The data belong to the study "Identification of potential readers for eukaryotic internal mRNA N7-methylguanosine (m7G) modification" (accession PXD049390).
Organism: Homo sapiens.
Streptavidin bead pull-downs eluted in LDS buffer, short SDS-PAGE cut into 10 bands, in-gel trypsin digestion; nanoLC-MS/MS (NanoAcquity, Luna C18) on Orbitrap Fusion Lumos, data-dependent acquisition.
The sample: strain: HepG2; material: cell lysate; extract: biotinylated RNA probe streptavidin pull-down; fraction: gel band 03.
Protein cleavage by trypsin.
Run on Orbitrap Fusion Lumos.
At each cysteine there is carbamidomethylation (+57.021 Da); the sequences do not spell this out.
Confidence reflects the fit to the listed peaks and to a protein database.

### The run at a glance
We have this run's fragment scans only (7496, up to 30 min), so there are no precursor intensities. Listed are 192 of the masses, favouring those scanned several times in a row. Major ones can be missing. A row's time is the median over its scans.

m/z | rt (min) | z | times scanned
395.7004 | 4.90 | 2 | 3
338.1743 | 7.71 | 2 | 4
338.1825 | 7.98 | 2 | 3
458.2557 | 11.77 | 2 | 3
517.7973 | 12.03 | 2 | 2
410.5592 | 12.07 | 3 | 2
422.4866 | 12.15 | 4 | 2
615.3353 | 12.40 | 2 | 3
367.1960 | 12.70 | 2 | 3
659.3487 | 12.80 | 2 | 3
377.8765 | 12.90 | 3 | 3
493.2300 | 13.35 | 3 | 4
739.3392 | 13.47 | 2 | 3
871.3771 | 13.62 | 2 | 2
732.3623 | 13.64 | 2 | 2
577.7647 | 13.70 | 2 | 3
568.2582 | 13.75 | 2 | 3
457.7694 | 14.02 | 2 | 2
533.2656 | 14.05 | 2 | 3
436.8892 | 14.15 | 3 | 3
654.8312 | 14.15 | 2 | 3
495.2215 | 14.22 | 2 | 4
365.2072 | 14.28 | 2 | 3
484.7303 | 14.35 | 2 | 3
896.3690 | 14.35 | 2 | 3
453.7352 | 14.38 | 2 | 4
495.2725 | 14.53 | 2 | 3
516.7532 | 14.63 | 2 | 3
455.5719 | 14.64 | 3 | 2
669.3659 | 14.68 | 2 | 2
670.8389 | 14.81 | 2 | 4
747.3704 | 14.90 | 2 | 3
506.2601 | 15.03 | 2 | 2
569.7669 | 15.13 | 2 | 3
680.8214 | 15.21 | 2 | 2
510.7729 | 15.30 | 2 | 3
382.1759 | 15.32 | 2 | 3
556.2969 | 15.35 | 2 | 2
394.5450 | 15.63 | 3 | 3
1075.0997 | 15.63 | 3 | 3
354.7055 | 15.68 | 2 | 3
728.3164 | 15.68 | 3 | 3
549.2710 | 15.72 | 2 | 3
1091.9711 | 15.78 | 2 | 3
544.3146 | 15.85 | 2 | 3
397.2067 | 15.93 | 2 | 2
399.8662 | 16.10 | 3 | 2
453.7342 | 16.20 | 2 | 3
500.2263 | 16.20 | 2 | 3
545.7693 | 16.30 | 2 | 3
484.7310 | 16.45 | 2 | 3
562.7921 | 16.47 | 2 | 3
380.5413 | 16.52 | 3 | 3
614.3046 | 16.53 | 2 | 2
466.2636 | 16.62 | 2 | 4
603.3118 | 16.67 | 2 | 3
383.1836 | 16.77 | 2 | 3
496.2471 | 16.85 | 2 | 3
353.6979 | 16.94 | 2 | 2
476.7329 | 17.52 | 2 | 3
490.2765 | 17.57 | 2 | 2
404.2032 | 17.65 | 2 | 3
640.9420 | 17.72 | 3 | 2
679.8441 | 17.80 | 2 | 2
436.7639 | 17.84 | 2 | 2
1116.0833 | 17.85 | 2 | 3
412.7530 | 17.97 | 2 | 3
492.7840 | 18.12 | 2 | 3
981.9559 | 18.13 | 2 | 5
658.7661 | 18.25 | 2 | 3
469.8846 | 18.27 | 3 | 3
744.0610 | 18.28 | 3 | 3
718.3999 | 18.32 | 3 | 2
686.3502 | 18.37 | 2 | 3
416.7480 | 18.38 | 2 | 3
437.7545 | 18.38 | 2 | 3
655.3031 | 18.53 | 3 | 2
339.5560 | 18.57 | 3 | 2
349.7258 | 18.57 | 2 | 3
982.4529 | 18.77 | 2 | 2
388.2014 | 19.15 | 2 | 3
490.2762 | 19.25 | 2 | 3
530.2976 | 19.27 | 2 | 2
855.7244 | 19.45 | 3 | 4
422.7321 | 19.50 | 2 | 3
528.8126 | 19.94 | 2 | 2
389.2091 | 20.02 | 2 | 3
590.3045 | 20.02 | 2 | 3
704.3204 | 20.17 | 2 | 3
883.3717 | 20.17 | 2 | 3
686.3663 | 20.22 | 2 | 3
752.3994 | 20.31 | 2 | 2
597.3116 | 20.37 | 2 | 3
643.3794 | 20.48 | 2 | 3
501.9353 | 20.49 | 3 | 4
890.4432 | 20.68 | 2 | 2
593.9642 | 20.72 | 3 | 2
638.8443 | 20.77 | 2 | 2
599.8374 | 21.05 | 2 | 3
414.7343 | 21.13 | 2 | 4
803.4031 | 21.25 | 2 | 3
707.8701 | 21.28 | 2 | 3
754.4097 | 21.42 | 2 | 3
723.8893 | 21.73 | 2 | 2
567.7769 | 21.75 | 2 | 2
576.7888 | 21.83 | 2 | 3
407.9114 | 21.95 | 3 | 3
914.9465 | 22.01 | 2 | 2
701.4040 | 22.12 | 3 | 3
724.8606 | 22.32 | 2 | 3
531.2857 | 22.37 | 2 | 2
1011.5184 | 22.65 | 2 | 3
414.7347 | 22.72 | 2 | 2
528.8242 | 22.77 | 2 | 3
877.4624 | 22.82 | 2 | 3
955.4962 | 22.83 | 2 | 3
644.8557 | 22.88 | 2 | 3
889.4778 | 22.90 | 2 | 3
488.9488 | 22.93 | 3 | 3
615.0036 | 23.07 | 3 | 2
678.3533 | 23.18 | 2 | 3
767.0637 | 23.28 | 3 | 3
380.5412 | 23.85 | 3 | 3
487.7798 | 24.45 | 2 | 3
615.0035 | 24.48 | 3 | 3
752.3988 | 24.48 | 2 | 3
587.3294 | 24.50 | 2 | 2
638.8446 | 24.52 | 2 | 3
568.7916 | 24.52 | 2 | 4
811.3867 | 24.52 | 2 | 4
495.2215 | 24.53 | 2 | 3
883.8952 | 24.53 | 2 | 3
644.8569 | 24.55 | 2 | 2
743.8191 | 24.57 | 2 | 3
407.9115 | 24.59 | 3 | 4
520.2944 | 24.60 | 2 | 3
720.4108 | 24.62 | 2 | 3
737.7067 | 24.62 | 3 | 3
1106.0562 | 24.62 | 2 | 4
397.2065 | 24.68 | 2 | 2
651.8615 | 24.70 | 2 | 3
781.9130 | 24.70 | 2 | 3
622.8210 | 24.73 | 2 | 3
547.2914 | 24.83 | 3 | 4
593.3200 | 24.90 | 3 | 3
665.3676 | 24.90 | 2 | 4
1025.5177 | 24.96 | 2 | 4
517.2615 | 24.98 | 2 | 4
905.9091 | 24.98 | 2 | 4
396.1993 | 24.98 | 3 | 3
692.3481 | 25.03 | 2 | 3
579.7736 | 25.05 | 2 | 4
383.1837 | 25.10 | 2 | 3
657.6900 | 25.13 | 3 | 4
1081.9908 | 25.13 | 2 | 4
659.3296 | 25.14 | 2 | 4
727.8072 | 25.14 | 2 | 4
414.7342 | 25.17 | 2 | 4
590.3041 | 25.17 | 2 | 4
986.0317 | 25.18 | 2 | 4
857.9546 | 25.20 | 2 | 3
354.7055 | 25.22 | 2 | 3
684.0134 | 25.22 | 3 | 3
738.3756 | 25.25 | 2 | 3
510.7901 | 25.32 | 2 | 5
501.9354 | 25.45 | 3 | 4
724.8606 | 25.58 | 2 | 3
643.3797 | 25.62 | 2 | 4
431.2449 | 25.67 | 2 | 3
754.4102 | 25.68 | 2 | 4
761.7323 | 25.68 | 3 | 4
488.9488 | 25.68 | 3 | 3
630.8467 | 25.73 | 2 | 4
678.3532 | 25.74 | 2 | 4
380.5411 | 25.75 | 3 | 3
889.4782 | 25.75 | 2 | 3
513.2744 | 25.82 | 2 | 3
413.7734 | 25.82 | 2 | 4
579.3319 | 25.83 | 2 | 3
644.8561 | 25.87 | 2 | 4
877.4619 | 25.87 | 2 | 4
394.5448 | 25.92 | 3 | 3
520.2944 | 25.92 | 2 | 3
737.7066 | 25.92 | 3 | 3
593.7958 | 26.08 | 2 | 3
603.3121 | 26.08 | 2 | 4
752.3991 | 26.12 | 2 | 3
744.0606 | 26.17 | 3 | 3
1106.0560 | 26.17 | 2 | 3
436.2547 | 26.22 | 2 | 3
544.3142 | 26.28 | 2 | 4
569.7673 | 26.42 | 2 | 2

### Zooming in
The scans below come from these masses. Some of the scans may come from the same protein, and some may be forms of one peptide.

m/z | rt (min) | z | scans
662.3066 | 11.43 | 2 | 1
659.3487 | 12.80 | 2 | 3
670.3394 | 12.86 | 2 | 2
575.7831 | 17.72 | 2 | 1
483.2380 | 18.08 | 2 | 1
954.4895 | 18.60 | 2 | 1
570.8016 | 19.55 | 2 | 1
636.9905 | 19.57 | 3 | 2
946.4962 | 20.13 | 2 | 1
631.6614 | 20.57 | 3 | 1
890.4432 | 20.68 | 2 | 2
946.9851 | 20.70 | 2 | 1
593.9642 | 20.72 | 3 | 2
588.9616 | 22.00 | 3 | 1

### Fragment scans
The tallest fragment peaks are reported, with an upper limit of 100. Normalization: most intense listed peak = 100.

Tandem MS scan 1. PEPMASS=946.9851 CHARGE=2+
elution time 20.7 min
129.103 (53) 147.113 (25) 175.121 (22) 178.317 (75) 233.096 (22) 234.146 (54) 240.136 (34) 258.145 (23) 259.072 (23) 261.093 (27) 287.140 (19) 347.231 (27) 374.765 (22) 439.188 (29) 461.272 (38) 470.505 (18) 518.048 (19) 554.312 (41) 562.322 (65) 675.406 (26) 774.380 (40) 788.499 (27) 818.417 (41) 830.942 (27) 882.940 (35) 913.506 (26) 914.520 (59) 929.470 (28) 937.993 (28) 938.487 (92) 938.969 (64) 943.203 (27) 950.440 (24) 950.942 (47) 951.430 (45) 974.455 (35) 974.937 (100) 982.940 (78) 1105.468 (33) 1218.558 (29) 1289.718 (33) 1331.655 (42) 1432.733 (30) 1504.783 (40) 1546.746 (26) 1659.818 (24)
Possible peptides:
#1 KEMTNEEKN[Deamidated]IITNLSK | 85%
#2 KEMTN[Deamidated]EEKNIITNLSK | 10%
The site of the modification is ambiguous.
From: DNA topoisomerase 1 (TOP1, P11387)
What each peak is (first sequence):
mz,ion
147.113,y1
234.146,y2
347.231,y3
461.272,y4
562.322,y5
675.406,y6
788.499,y7
1289.718,y11
1504.783,y13
818.417,y14++
882.940,y15++
258.145,b2
1105.468,b9
1218.558,b10
1331.655,b11
1546.746,b13
1659.818,b14
129.103,y1-H2O
240.136,b2-H2O
937.993,parent-H2O++
938.487,parent-NH3++
233.096,int. MT
261.093,int. EM

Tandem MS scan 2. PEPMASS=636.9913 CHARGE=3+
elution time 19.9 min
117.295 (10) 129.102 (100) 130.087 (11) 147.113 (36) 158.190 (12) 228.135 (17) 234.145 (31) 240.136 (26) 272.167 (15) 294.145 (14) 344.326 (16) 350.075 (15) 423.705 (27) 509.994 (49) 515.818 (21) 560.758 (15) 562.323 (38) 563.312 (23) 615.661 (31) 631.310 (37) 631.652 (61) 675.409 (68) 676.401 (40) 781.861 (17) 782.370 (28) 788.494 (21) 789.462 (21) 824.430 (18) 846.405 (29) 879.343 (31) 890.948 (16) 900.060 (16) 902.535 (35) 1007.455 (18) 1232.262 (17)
Relative to scan 1, the neutral mass is about 16.00 Da heavier. Shared peaks include that scan's y1, y2, y5, y6 and y7. Shifted by that mass, divided by the ion's charge: that scan's y15++ to 890.948.
Possible peptides:
#1 KEM[Oxidation]TN[Deamidated]EEKNIITNLSK | 90%
From: DNA topoisomerase 1 (TOP1, P11387)
What each peak is:
mz,ion
147.113,y1
234.145,y2
562.323,y5
675.409,y6
788.494,y7
902.535,y8
515.818,y9++
890.948,y15++
879.343,b7
1007.455,b8
129.102,y1-H2O
130.087,y1-NH3
240.136,b2-H2O
615.661,parent-CH4SO+++
631.310,parent-NH3+++
228.135,int. NI

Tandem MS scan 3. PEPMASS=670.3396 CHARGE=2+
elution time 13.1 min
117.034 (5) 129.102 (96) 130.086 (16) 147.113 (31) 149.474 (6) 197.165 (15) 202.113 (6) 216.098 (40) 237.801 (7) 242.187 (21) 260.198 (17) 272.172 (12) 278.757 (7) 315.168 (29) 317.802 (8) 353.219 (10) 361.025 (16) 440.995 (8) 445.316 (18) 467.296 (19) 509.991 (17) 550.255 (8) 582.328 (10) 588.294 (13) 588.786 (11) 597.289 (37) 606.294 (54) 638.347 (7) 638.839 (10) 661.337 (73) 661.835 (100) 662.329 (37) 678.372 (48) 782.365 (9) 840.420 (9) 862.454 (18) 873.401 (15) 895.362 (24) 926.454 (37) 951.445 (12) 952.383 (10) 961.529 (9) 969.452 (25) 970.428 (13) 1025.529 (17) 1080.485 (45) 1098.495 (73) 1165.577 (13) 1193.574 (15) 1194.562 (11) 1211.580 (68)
Possible peptides:
#1 KLEEEEDGKLK + a sodium ion in place of a proton (+21.982 Da) (site open) | 90%
From: DNA topoisomerase 1 (TOP1, P11387)
What each peak is:
mz,ion
147.113,y1
260.198,y2
445.316,y4
582.328,y5
840.420,y7
969.452,y8
1098.495,y9
1211.580,y10
606.294,y10++
242.187,b2
895.362,b7
952.383,b8
1080.485,b9
1193.574,b10
597.289,b10++
129.102,y1-H2O
130.086,y1-NH3
951.445,y8-H2O
1194.562,y10-NH3
353.219,b3-H2O
1165.577,a10
661.337,parent-H2O++
661.835,parent-NH3++

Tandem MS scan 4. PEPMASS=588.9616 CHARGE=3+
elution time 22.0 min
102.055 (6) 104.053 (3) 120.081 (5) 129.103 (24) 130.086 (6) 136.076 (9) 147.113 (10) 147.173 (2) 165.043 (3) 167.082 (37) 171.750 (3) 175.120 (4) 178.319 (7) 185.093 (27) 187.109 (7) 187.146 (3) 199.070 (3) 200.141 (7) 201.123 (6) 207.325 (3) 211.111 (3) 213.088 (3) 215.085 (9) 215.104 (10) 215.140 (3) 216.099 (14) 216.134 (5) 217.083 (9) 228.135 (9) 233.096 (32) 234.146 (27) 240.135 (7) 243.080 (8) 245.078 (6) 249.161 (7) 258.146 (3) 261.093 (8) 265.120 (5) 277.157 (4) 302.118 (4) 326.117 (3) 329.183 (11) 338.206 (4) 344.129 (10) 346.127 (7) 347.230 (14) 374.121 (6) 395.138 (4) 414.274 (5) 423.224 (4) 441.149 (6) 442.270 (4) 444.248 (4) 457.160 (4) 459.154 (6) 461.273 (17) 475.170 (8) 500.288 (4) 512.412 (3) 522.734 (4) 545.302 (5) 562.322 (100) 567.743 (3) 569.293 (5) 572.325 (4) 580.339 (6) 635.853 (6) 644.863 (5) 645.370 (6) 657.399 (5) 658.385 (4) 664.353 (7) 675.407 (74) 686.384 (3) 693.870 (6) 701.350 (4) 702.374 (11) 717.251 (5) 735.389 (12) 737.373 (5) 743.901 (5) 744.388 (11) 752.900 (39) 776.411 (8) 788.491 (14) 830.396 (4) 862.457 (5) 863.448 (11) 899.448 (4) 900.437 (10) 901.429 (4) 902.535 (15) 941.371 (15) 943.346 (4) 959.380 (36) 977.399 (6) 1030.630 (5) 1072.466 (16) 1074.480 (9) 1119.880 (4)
Compared with scan 1, the neutral mass is about 128.09 Da lighter. Recurring here: scan 1's y1, y2, y3, y4, y5, y6 and y7.
Possible peptides:
#1 EMTN[Deamidated]EEKNIITNLSK | 99%
From: DNA topoisomerase 1 (TOP1, P11387)
What each peak is:
mz,ion
147.113,y1
234.146,y2
347.230,y3
461.273,y4
562.322,y5
675.407,y6
338.206,y6++
788.491,y7
902.535,y8
1030.630,y9
580.339,y10++
644.863,y11++
702.374,y12++
752.900,y13++
261.093,b2
977.399,b8
129.103,y1-H2O
130.086,y1-NH3
216.134,y2-H2O
444.248,y4-NH3
657.399,y6-H2O
658.385,y6-NH3
635.853,y11-H2O++
693.870,y12-NH3++
743.901,y13-H2O++
744.388,y13-NH3++
243.080,b2-H2O
344.129,b3-H2O
459.154,b4-H2O
959.380,b8-H2O
1072.466,b9-H2O
102.055,a1
233.096,a2
187.146,int. IT-CO
199.070,int. TN[Deamidated]-H2O
200.141,int. NI-CO
201.123,int. LS
215.140,int. IT
216.099,int. TN
217.083,int. TN[Deamidated]
228.135,int. NI
240.135,int. EK-H2O
245.078,int. N[Deamidated]E
258.146,int. EK
329.183,int. ITN
346.127,int. TN[Deamidated]E
374.121,int. N[Deamidated]EE
442.270,int. NIIT
475.170,int. TN[Deamidated]EE
104.053,imm(M)
645.370,y11++ M+1

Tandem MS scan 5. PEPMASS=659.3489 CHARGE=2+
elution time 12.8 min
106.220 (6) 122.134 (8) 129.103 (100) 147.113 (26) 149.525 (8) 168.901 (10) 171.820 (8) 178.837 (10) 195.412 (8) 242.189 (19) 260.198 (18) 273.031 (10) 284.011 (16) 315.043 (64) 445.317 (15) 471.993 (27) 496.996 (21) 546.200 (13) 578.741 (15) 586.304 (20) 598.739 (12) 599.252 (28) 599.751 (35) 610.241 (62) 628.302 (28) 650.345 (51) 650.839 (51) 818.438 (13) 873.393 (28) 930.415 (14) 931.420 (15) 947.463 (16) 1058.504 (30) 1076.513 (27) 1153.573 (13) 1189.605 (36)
Against scan 3, the neutral mass is about 21.98 Da lighter. Shared peaks include that scan's b2, y1, y2 and y4. Shifted by that mass, divided by the ion's charge: scan 3's b7 to 873.393, b8 to 930.415, b9 to 1058.504, b10++ to 586.304, y7 to 818.438.
Possible peptides:
#1 KLEEEEDGKLK | 99%
From: DNA topoisomerase 1 (TOP1, P11387)
What each peak is:
mz,ion
147.113,y1
260.198,y2
445.317,y4
818.438,y7
947.463,y8
1076.513,y9
1189.605,y10
242.189,b2
873.393,b7
930.415,b8
1058.504,b9
586.304,b10++
129.103,y1-H2O
1153.573,b10-H2O
650.345,parent-H2O++
650.839,parent-NH3++
931.420,b8 M+1

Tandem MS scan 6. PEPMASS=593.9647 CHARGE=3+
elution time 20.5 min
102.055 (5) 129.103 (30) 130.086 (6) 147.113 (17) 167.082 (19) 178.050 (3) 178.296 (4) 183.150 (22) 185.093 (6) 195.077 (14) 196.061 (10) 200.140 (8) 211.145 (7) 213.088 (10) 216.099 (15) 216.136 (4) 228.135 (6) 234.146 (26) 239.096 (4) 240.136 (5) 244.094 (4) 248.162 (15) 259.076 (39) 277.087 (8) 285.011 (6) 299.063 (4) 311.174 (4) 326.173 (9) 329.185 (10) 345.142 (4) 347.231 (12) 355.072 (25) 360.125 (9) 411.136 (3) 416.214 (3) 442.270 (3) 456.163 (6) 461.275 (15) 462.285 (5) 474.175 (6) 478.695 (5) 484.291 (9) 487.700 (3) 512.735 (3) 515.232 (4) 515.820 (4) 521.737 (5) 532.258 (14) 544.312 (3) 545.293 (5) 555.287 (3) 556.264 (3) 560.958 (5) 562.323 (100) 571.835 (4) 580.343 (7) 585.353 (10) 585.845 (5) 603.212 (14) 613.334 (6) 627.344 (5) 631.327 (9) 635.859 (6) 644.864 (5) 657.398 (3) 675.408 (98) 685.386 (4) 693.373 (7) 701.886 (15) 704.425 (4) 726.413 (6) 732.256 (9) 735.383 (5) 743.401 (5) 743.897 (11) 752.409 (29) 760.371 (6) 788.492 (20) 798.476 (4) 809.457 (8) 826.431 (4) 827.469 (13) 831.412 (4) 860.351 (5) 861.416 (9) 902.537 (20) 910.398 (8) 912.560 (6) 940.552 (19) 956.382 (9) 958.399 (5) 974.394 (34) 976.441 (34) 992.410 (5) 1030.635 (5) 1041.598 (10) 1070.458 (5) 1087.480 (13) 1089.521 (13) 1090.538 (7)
Against scan 4, the neutral mass is about 15.01 Da heavier. Recurring here: that scan's y4, y5, y6, y7, y8, y9, y10++ and y11++. Shifted by that mass: that scan's b8 to 992.410.
Possible peptides:
#1 EM[Oxidation]TNEEKNIITNLSK | 99%
From: DNA topoisomerase 1 (TOP1, P11387)
What each peak is:
mz,ion
147.113,y1
234.146,y2
347.231,y3
461.275,y4
562.323,y5
675.408,y6
788.492,y7
902.537,y8
1030.635,y9
515.820,y9++
580.343,y10++
644.864,y11++
701.886,y12++
752.409,y13++
277.087,b2
992.410,b8
129.103,y1-H2O
130.086,y1-NH3
216.136,y2-H2O
544.312,y5-H2O
545.293,y5-NH3
657.398,y6-H2O
635.859,y11-H2O++
693.373,y12-NH3++
743.401,y13-H2O++
743.897,y13-NH3++
213.088,b2-CH4SO
259.076,b2-H2O
360.125,b3-H2O
603.212,b5-H2O
732.256,b6-H2O
860.351,b7-H2O
974.394,b8-H2O
487.700,b8-H2O++
1087.480,b9-H2O
102.055,a1
200.140,int. NI-CO
216.099,int. TN
228.135,int. NI
244.094,int. NE
311.174,int. ITN-H2O
329.185,int. ITN
345.142,int. TNE
416.214,int. TNLS
442.270,int. NIIT

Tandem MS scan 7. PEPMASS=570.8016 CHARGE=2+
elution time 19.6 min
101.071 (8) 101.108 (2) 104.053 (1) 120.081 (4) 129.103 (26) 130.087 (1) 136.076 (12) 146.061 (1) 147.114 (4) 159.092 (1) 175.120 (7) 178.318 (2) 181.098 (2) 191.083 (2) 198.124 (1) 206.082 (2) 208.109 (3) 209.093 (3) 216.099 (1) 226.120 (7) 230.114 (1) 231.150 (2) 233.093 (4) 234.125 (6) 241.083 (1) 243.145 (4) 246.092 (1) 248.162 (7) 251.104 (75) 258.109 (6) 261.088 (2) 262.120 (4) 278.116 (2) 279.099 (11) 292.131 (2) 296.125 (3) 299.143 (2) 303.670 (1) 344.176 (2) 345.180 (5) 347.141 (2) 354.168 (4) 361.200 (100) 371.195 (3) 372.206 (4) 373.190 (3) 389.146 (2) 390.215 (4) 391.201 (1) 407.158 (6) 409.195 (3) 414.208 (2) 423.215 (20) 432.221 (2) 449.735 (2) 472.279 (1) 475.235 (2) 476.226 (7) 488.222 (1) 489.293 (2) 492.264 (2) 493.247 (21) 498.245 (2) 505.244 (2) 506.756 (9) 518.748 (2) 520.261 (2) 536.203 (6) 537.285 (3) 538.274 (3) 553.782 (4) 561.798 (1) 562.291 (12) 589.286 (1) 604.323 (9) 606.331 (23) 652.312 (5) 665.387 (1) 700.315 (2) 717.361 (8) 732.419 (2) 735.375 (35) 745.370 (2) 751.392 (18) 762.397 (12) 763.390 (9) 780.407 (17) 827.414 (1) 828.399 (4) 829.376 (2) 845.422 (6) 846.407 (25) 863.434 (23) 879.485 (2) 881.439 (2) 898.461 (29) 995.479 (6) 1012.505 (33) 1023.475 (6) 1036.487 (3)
Possible peptides:
#1 KNFFKDWR | 99%
From: DNA topoisomerase 1 (TOP1, P11387)
What each peak is:
mz,ion
175.120,y1
361.200,y2
476.226,y3
604.323,y4
751.392,y5
898.461,y6
449.735,y6++
1012.505,y7
506.756,y7++
243.145,b2
390.215,b3
537.285,b4
665.387,b5
780.407,b6
344.176,y2-NH3
881.439,y6-NH3
995.479,y7-NH3
498.245,y7-NH3++
226.120,b2-NH3
372.206,b3-H2O
373.190,b3-NH3
520.261,b4-NH3
762.397,b6-H2O
475.235,b7-NH3++
101.108,a1
561.798,parent-H2O++
562.291,parent-NH3++
234.125,int. NF-CO
262.120,int. NF
391.201,int. FKD
120.081,imm(F)
159.092,imm(W)
Probably mixed in: DYQELMNTK, 2+, precursor 571.26. Ions: y1 147.114, y2 248.162, b2 279.099, b3 407.158, y4 493.247, b4 536.203, y5 606.331, y6 735.375, y7 863.434

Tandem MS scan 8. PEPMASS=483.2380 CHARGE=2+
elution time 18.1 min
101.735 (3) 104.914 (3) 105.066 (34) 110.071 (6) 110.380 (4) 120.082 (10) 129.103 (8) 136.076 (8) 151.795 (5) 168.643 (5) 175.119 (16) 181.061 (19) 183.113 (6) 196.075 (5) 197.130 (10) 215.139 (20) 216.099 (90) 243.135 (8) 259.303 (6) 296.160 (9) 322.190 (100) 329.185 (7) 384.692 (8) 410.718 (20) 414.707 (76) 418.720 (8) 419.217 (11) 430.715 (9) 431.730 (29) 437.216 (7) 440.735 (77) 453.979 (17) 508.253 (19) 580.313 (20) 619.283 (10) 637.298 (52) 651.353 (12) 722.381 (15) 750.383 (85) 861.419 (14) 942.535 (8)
Possible peptides:
#1 SQIEADFR | 99%
From: DNA topoisomerase 1 (TOP1, P11387)
What each peak is:
mz,ion
175.119,y1
322.190,y2
437.216,y3
508.253,y4
637.298,y5
750.383,y6
216.099,b2
329.185,b3
619.283,y5-H2O
861.419,y7-NH3
430.715,y7-H2O++
215.139,int. IE-CO
243.135,int. IE
120.082,imm(F)

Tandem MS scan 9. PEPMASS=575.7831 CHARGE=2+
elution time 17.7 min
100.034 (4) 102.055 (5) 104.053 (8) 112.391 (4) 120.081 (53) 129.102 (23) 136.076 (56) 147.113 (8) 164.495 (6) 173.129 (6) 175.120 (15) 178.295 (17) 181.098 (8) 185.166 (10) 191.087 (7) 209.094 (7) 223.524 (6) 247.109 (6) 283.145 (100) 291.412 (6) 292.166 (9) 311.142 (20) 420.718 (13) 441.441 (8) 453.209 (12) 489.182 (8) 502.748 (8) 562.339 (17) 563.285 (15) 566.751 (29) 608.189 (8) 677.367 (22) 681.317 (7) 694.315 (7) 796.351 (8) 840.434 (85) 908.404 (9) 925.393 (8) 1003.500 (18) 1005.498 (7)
Possible peptides:
#1 FYYDGKVMK | 99%
From: DNA topoisomerase 1 (TOP1, P11387)
What each peak is:
mz,ion
147.113,y1
562.339,y5
677.367,y6
840.434,y7
420.718,y7++
1003.500,y8
311.142,b2
129.102,y1-H2O
283.145,a2
104.053,imm(M)
120.081,imm(F)
136.076,imm(Y)

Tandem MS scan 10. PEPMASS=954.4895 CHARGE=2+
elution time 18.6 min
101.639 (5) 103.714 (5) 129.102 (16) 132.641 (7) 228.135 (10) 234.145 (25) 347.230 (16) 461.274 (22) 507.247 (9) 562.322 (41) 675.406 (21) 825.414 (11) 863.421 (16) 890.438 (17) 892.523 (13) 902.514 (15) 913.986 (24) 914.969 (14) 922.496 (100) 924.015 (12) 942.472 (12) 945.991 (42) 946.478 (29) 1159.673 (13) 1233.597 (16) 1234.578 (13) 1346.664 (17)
Relative to scan 2, the neutral mass is about 0.99 Da lighter. Recurring here: that scan's y2, y5 and y6. Shifted by that mass, divided by the ion's charge: scan 2's y15++ to 890.438.
Possible peptides:
#1 KEM[Oxidation]TNEEKNIITNLSK | 99%
From: DNA topoisomerase 1 (TOP1, P11387)
What each peak is:
mz,ion
234.145,y2
347.230,y3
461.274,y4
562.322,y5
675.406,y6
1159.673,y10
890.438,y15++
1233.597,b10
1346.664,b11
129.102,y1-H2O
922.496,parent-CH4SO++
945.991,parent-NH3++
228.135,int. NI

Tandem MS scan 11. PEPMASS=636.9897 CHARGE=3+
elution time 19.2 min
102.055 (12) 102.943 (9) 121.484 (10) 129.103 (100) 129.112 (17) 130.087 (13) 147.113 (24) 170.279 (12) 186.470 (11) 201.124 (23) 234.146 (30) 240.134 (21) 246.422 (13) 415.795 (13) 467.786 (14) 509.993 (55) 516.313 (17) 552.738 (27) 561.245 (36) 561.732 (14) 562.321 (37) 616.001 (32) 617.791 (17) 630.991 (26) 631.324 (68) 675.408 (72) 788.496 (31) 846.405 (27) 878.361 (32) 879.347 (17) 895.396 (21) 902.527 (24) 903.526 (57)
The same precursor as scan 2. A modification may sit on another residue here, which would move the fragments between the two sites. Shared peaks include scan 2's y1, y2, y5, y6 and y7.
Possible peptides:
#1 KEM[Oxidation]TNEEKN[Deamidated]IITNLSK | 80%
#2 KEM[Oxidation]TN[Deamidated]EEKNIITNLSK | 10%
The site of the modification is ambiguous.
From: DNA topoisomerase 1 (TOP1, P11387)
What each peak is (first sequence):
mz,ion
147.113,y1
234.146,y2
562.321,y5
675.408,y6
788.496,y7
903.526,y8
516.313,y9++
878.361,b7
561.245,b9++
617.791,b10++
129.103,y1-H2O
130.087,y1-NH3
240.134,b2-H2O
552.738,b9-NH3++
630.991,parent-H2O+++
631.324,parent-NH3+++
201.124,int. LS
102.055,imm(E)

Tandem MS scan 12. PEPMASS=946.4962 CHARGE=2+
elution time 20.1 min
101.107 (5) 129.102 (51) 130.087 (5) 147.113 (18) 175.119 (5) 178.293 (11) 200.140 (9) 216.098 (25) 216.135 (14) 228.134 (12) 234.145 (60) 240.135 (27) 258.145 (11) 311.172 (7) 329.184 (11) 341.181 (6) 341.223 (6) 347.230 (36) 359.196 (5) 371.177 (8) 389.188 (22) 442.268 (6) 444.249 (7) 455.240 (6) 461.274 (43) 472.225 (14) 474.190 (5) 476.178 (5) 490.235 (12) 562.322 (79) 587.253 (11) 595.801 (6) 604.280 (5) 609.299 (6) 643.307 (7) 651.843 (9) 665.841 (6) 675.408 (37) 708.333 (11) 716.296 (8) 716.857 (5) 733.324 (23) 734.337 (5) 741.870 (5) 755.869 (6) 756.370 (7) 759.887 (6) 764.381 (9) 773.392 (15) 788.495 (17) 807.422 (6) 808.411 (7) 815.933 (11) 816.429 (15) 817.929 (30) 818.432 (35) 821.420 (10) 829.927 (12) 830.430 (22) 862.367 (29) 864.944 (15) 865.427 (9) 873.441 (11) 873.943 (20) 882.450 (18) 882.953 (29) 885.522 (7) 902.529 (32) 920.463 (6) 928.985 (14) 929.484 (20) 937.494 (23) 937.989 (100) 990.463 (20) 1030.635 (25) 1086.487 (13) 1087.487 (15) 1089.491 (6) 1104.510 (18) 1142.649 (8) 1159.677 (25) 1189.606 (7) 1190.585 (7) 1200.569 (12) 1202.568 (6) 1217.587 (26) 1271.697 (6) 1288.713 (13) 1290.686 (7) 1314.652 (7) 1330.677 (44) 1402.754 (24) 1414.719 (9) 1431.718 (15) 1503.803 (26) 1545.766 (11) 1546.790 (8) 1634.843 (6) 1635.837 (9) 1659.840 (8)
Compared with scan 1, the neutral mass is about 0.98 Da lighter. Recurring here: scan 1's b2, y1, y2, y3, y4, y5, y6 and y7. Moved by the same mass: scan 1's b9 to 1104.510, b10 to 1217.587, b11 to 1330.677, b13 to 1545.766, y11 to 1288.713.
Possible peptides:
#1 KEMTNEEKNIITNLSK | 99%
From: DNA topoisomerase 1 (TOP1, P11387)
What each peak is:
mz,ion
147.113,y1
234.145,y2
347.230,y3
461.274,y4
562.322,y5
675.408,y6
788.495,y7
902.529,y8
1030.635,y9
1159.677,y10
1288.713,y11
1402.754,y12
1503.803,y13
1634.843,y14
817.929,y14++
882.450,y15++
258.145,b2
389.188,b3
490.235,b4
604.280,b5
733.324,b6
862.367,b7
990.463,b8
1104.510,b9
1217.587,b10
609.299,b10++
1330.677,b11
665.841,b11++
1431.718,b12
1545.766,b13
773.392,b13++
829.927,b14++
873.441,b15++
129.102,y1-H2O
130.087,y1-NH3
216.135,y2-H2O
444.249,y4-NH3
885.522,y8-NH3
1142.649,y10-NH3
1271.697,y11-NH3
873.943,y15-NH3++
240.135,b2-H2O
371.177,b3-H2O
472.225,b4-H2O
587.253,b5-NH3
716.296,b6-NH3
1086.487,b9-H2O
1087.487,b9-NH3
1200.569,b10-NH3
764.381,b13-H2O++
821.420,b14-NH3++
864.944,b15-NH3++
101.107,a1
937.494,parent-H2O++
937.989,parent-NH3++
200.140,int. NI-CO
216.098,int. TN
228.134,int. NI
311.172,int. ITN-H2O
329.184,int. ITN
442.268,int. NIIT
818.432,y14++ M+1
830.430,b14++ M+1
882.953,y15++ M+1
1635.837,y14 M+1

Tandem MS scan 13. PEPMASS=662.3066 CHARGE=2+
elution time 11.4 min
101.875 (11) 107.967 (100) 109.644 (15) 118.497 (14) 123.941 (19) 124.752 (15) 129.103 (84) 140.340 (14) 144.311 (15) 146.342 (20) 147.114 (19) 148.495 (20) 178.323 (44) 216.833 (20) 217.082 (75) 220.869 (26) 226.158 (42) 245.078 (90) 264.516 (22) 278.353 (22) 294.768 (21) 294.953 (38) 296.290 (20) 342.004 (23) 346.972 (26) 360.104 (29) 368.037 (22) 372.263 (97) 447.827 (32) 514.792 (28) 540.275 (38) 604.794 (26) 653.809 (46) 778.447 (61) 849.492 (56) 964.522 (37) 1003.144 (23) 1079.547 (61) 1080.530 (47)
Possible peptides:
#1 DEDDADYKPKK | 99%
From: DNA topoisomerase 1 (TOP1, P11387)
What each peak is:
mz,ion
147.114,y1
372.263,y3
778.447,y6
849.492,y7
964.522,y8
1079.547,y9
540.275,y9++
604.794,y10++
245.078,b2
360.104,b3
129.103,y1-H2O
217.082,a2
653.809,parent-NH3++
226.158,int. KP

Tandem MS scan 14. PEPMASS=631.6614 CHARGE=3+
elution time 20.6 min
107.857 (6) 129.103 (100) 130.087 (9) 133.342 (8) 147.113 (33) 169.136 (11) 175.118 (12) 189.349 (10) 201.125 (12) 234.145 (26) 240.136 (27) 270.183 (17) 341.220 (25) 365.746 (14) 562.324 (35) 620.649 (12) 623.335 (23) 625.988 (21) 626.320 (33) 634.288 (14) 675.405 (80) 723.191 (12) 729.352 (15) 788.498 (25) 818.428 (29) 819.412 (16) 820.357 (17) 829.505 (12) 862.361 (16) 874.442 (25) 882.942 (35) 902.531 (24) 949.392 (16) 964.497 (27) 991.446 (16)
The same neutral mass as scan 1, in a different charge state and at about the same time. A modification may sit on another residue here, which would move the fragments between the two sites. The peaks in common include that scan's y1, y2, y5, y6, y7, y14++ and y15++.
Possible peptides:
#1 KEMTN[Deamidated]EEKNIITNLSK | 75%
#2 KEMTNEEKN[Deamidated]IITNLSK | 10%
The site of the modification is ambiguous.
From: DNA topoisomerase 1 (TOP1, P11387)
What each peak is (first sequence):
mz,ion
147.113,y1
234.145,y2
562.324,y5
675.405,y6
788.498,y7
902.531,y8
818.428,y14++
882.942,y15++
991.446,b8
129.103,y1-H2O
130.087,y1-NH3
240.136,b2-H2O
625.988,parent-NH3+++
201.125,int. LS
341.220,int. NII
626.320,parent-NH3+++ M+1

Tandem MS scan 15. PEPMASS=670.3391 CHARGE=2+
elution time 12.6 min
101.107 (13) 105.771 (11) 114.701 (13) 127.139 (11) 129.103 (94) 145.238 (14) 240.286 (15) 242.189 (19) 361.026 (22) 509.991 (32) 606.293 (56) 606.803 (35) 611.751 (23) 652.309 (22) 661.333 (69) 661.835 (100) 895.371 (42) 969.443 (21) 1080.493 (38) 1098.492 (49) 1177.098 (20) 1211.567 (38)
The same precursor as scan 3 and at about the same time. A modification may sit on another residue here, which would move the fragments between the two sites. Shared peaks include scan 3's b2, b7, b9, y8, y9, y10 and y10++.
Possible peptides:
#1 KLEEEEDGKLK and a sodium ion in place of a proton (+21.982 Da), position not fixed by the fragments | 90%
From: DNA topoisomerase 1 (TOP1, P11387)
What each peak is:
mz,ion
969.443,y8
1098.492,y9
1211.567,y10
606.293,y10++
242.189,b2
895.371,b7
1080.493,b9
129.103,y1-H2O
101.107,a1
661.333,parent-H2O++
661.835,parent-NH3++

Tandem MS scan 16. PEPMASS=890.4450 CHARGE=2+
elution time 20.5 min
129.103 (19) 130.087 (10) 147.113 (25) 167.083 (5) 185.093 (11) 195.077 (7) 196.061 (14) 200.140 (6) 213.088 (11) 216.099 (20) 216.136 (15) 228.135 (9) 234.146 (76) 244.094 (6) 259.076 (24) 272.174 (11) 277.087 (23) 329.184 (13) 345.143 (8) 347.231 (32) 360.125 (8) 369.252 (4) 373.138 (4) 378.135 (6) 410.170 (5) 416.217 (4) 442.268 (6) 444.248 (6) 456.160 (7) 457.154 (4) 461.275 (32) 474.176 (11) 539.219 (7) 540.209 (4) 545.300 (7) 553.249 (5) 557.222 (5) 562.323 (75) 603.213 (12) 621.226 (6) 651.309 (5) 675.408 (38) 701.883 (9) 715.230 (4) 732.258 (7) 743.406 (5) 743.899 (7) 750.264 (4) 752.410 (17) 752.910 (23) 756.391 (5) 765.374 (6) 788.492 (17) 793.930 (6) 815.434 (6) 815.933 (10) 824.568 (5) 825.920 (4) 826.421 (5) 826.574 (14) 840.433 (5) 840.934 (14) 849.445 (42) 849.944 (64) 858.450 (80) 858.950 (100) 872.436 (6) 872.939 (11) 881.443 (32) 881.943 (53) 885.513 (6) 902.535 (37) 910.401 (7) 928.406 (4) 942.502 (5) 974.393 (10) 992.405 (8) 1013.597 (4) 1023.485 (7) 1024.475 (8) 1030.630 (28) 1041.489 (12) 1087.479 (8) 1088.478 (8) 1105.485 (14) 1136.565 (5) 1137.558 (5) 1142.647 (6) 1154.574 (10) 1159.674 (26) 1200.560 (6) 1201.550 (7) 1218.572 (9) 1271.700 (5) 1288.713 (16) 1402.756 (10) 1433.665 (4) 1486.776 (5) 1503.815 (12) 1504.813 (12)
The same neutral mass as scan 6, in a different charge state and at about the same time. The peaks in common include that scan's y4, y5, y6, y7, y8, y9, y12++ and y13++.
Possible peptides:
#1 EM[Oxidation]TNEEKNIITNLSK | 99%
From: DNA topoisomerase 1 (TOP1, P11387)
What each peak is:
mz,ion
147.113,y1
234.146,y2
347.231,y3
461.275,y4
562.323,y5
675.408,y6
788.492,y7
902.535,y8
1030.630,y9
1159.674,y10
1288.713,y11
1402.756,y12
701.883,y12++
1503.815,y13
752.410,y13++
825.920,y14++
277.087,b2
378.135,b3
621.226,b5
750.264,b6
992.405,b8
1105.485,b9
553.249,b9++
1218.572,b10
1433.665,b12
129.103,y1-H2O
130.087,y1-NH3
216.136,y2-H2O
444.248,y4-NH3
545.300,y5-NH3
885.513,y8-NH3
1013.597,y9-NH3
1142.647,y10-NH3
1271.700,y11-NH3
1486.776,y13-NH3
743.406,y13-H2O++
743.899,y13-NH3++
793.930,y14-CH4SO++
213.088,b2-CH4SO
259.076,b2-H2O
360.125,b3-H2O
557.222,b5-CH4SO
603.213,b5-H2O
732.258,b6-H2O
928.406,b8-CH4SO
974.393,b8-H2O
1041.489,b9-CH4SO
1087.479,b9-H2O
1154.574,b10-CH4SO
1200.560,b10-H2O
1201.550,b10-NH3
651.309,b11-H2O++
858.450,parent-CH4SO++
881.443,parent-H2O++
881.943,parent-NH3++
200.140,int. NI-CO
216.099,int. TN
228.135,int. NI
244.094,int. NE
329.184,int. ITN
345.143,int. TNE
373.138,int. NEE
416.217,int. TNLS
442.268,int. NIIT
752.910,y13++ M+1
826.421,y14++ M+1
858.950,parent-CH4SO++ M+1
1088.478,b9-H2O M+1
1504.813,y13 M+1

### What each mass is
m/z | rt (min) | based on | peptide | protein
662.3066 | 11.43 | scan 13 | DEDDADYKPKK | TOP1
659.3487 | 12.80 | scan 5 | KLEEEEDGKLK | TOP1
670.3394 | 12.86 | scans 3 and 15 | KLEEEEDGKLK with a sodium ion in place of a proton (+21.982 Da); the site is not settled | TOP1
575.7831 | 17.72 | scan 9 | FYYDGKVMK | TOP1
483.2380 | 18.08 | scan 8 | SQIEADFR | TOP1
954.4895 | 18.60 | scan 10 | KEM[Oxidation]TNEEKNIITNLSK | TOP1
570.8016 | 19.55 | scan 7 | KNFFKDWR | TOP1
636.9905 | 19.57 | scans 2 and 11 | KEM[Oxidation]TN[Deamidated]EEKNIITNLSK | TOP1
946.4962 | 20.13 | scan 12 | KEMTNEEKNIITNLSK | TOP1
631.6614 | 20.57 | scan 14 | KEMTN[Deamidated]EEKNIITNLSK (site uncertain) | TOP1
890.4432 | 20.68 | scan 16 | EM[Oxidation]TNEEKNIITNLSK | TOP1
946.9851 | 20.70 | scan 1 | KEMTNEEKN[Deamidated]IITNLSK (site uncertain) | TOP1
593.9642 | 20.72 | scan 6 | EM[Oxidation]TNEEKNIITNLSK | TOP1
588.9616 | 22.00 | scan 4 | EMTN[Deamidated]EEKNIITNLSK | TOP1

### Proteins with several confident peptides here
- Scans 1, 2, 3, 4, 5, 6, 7, 8, 9, 10, 11, 12, 13, 14, 15 and 16: 7 peptides of DNA topoisomerase 1 (TOP1, P11387). These scans cover residues 10-17, 141-151, 164-174, 240-248 and 276-299 of its 765 residues.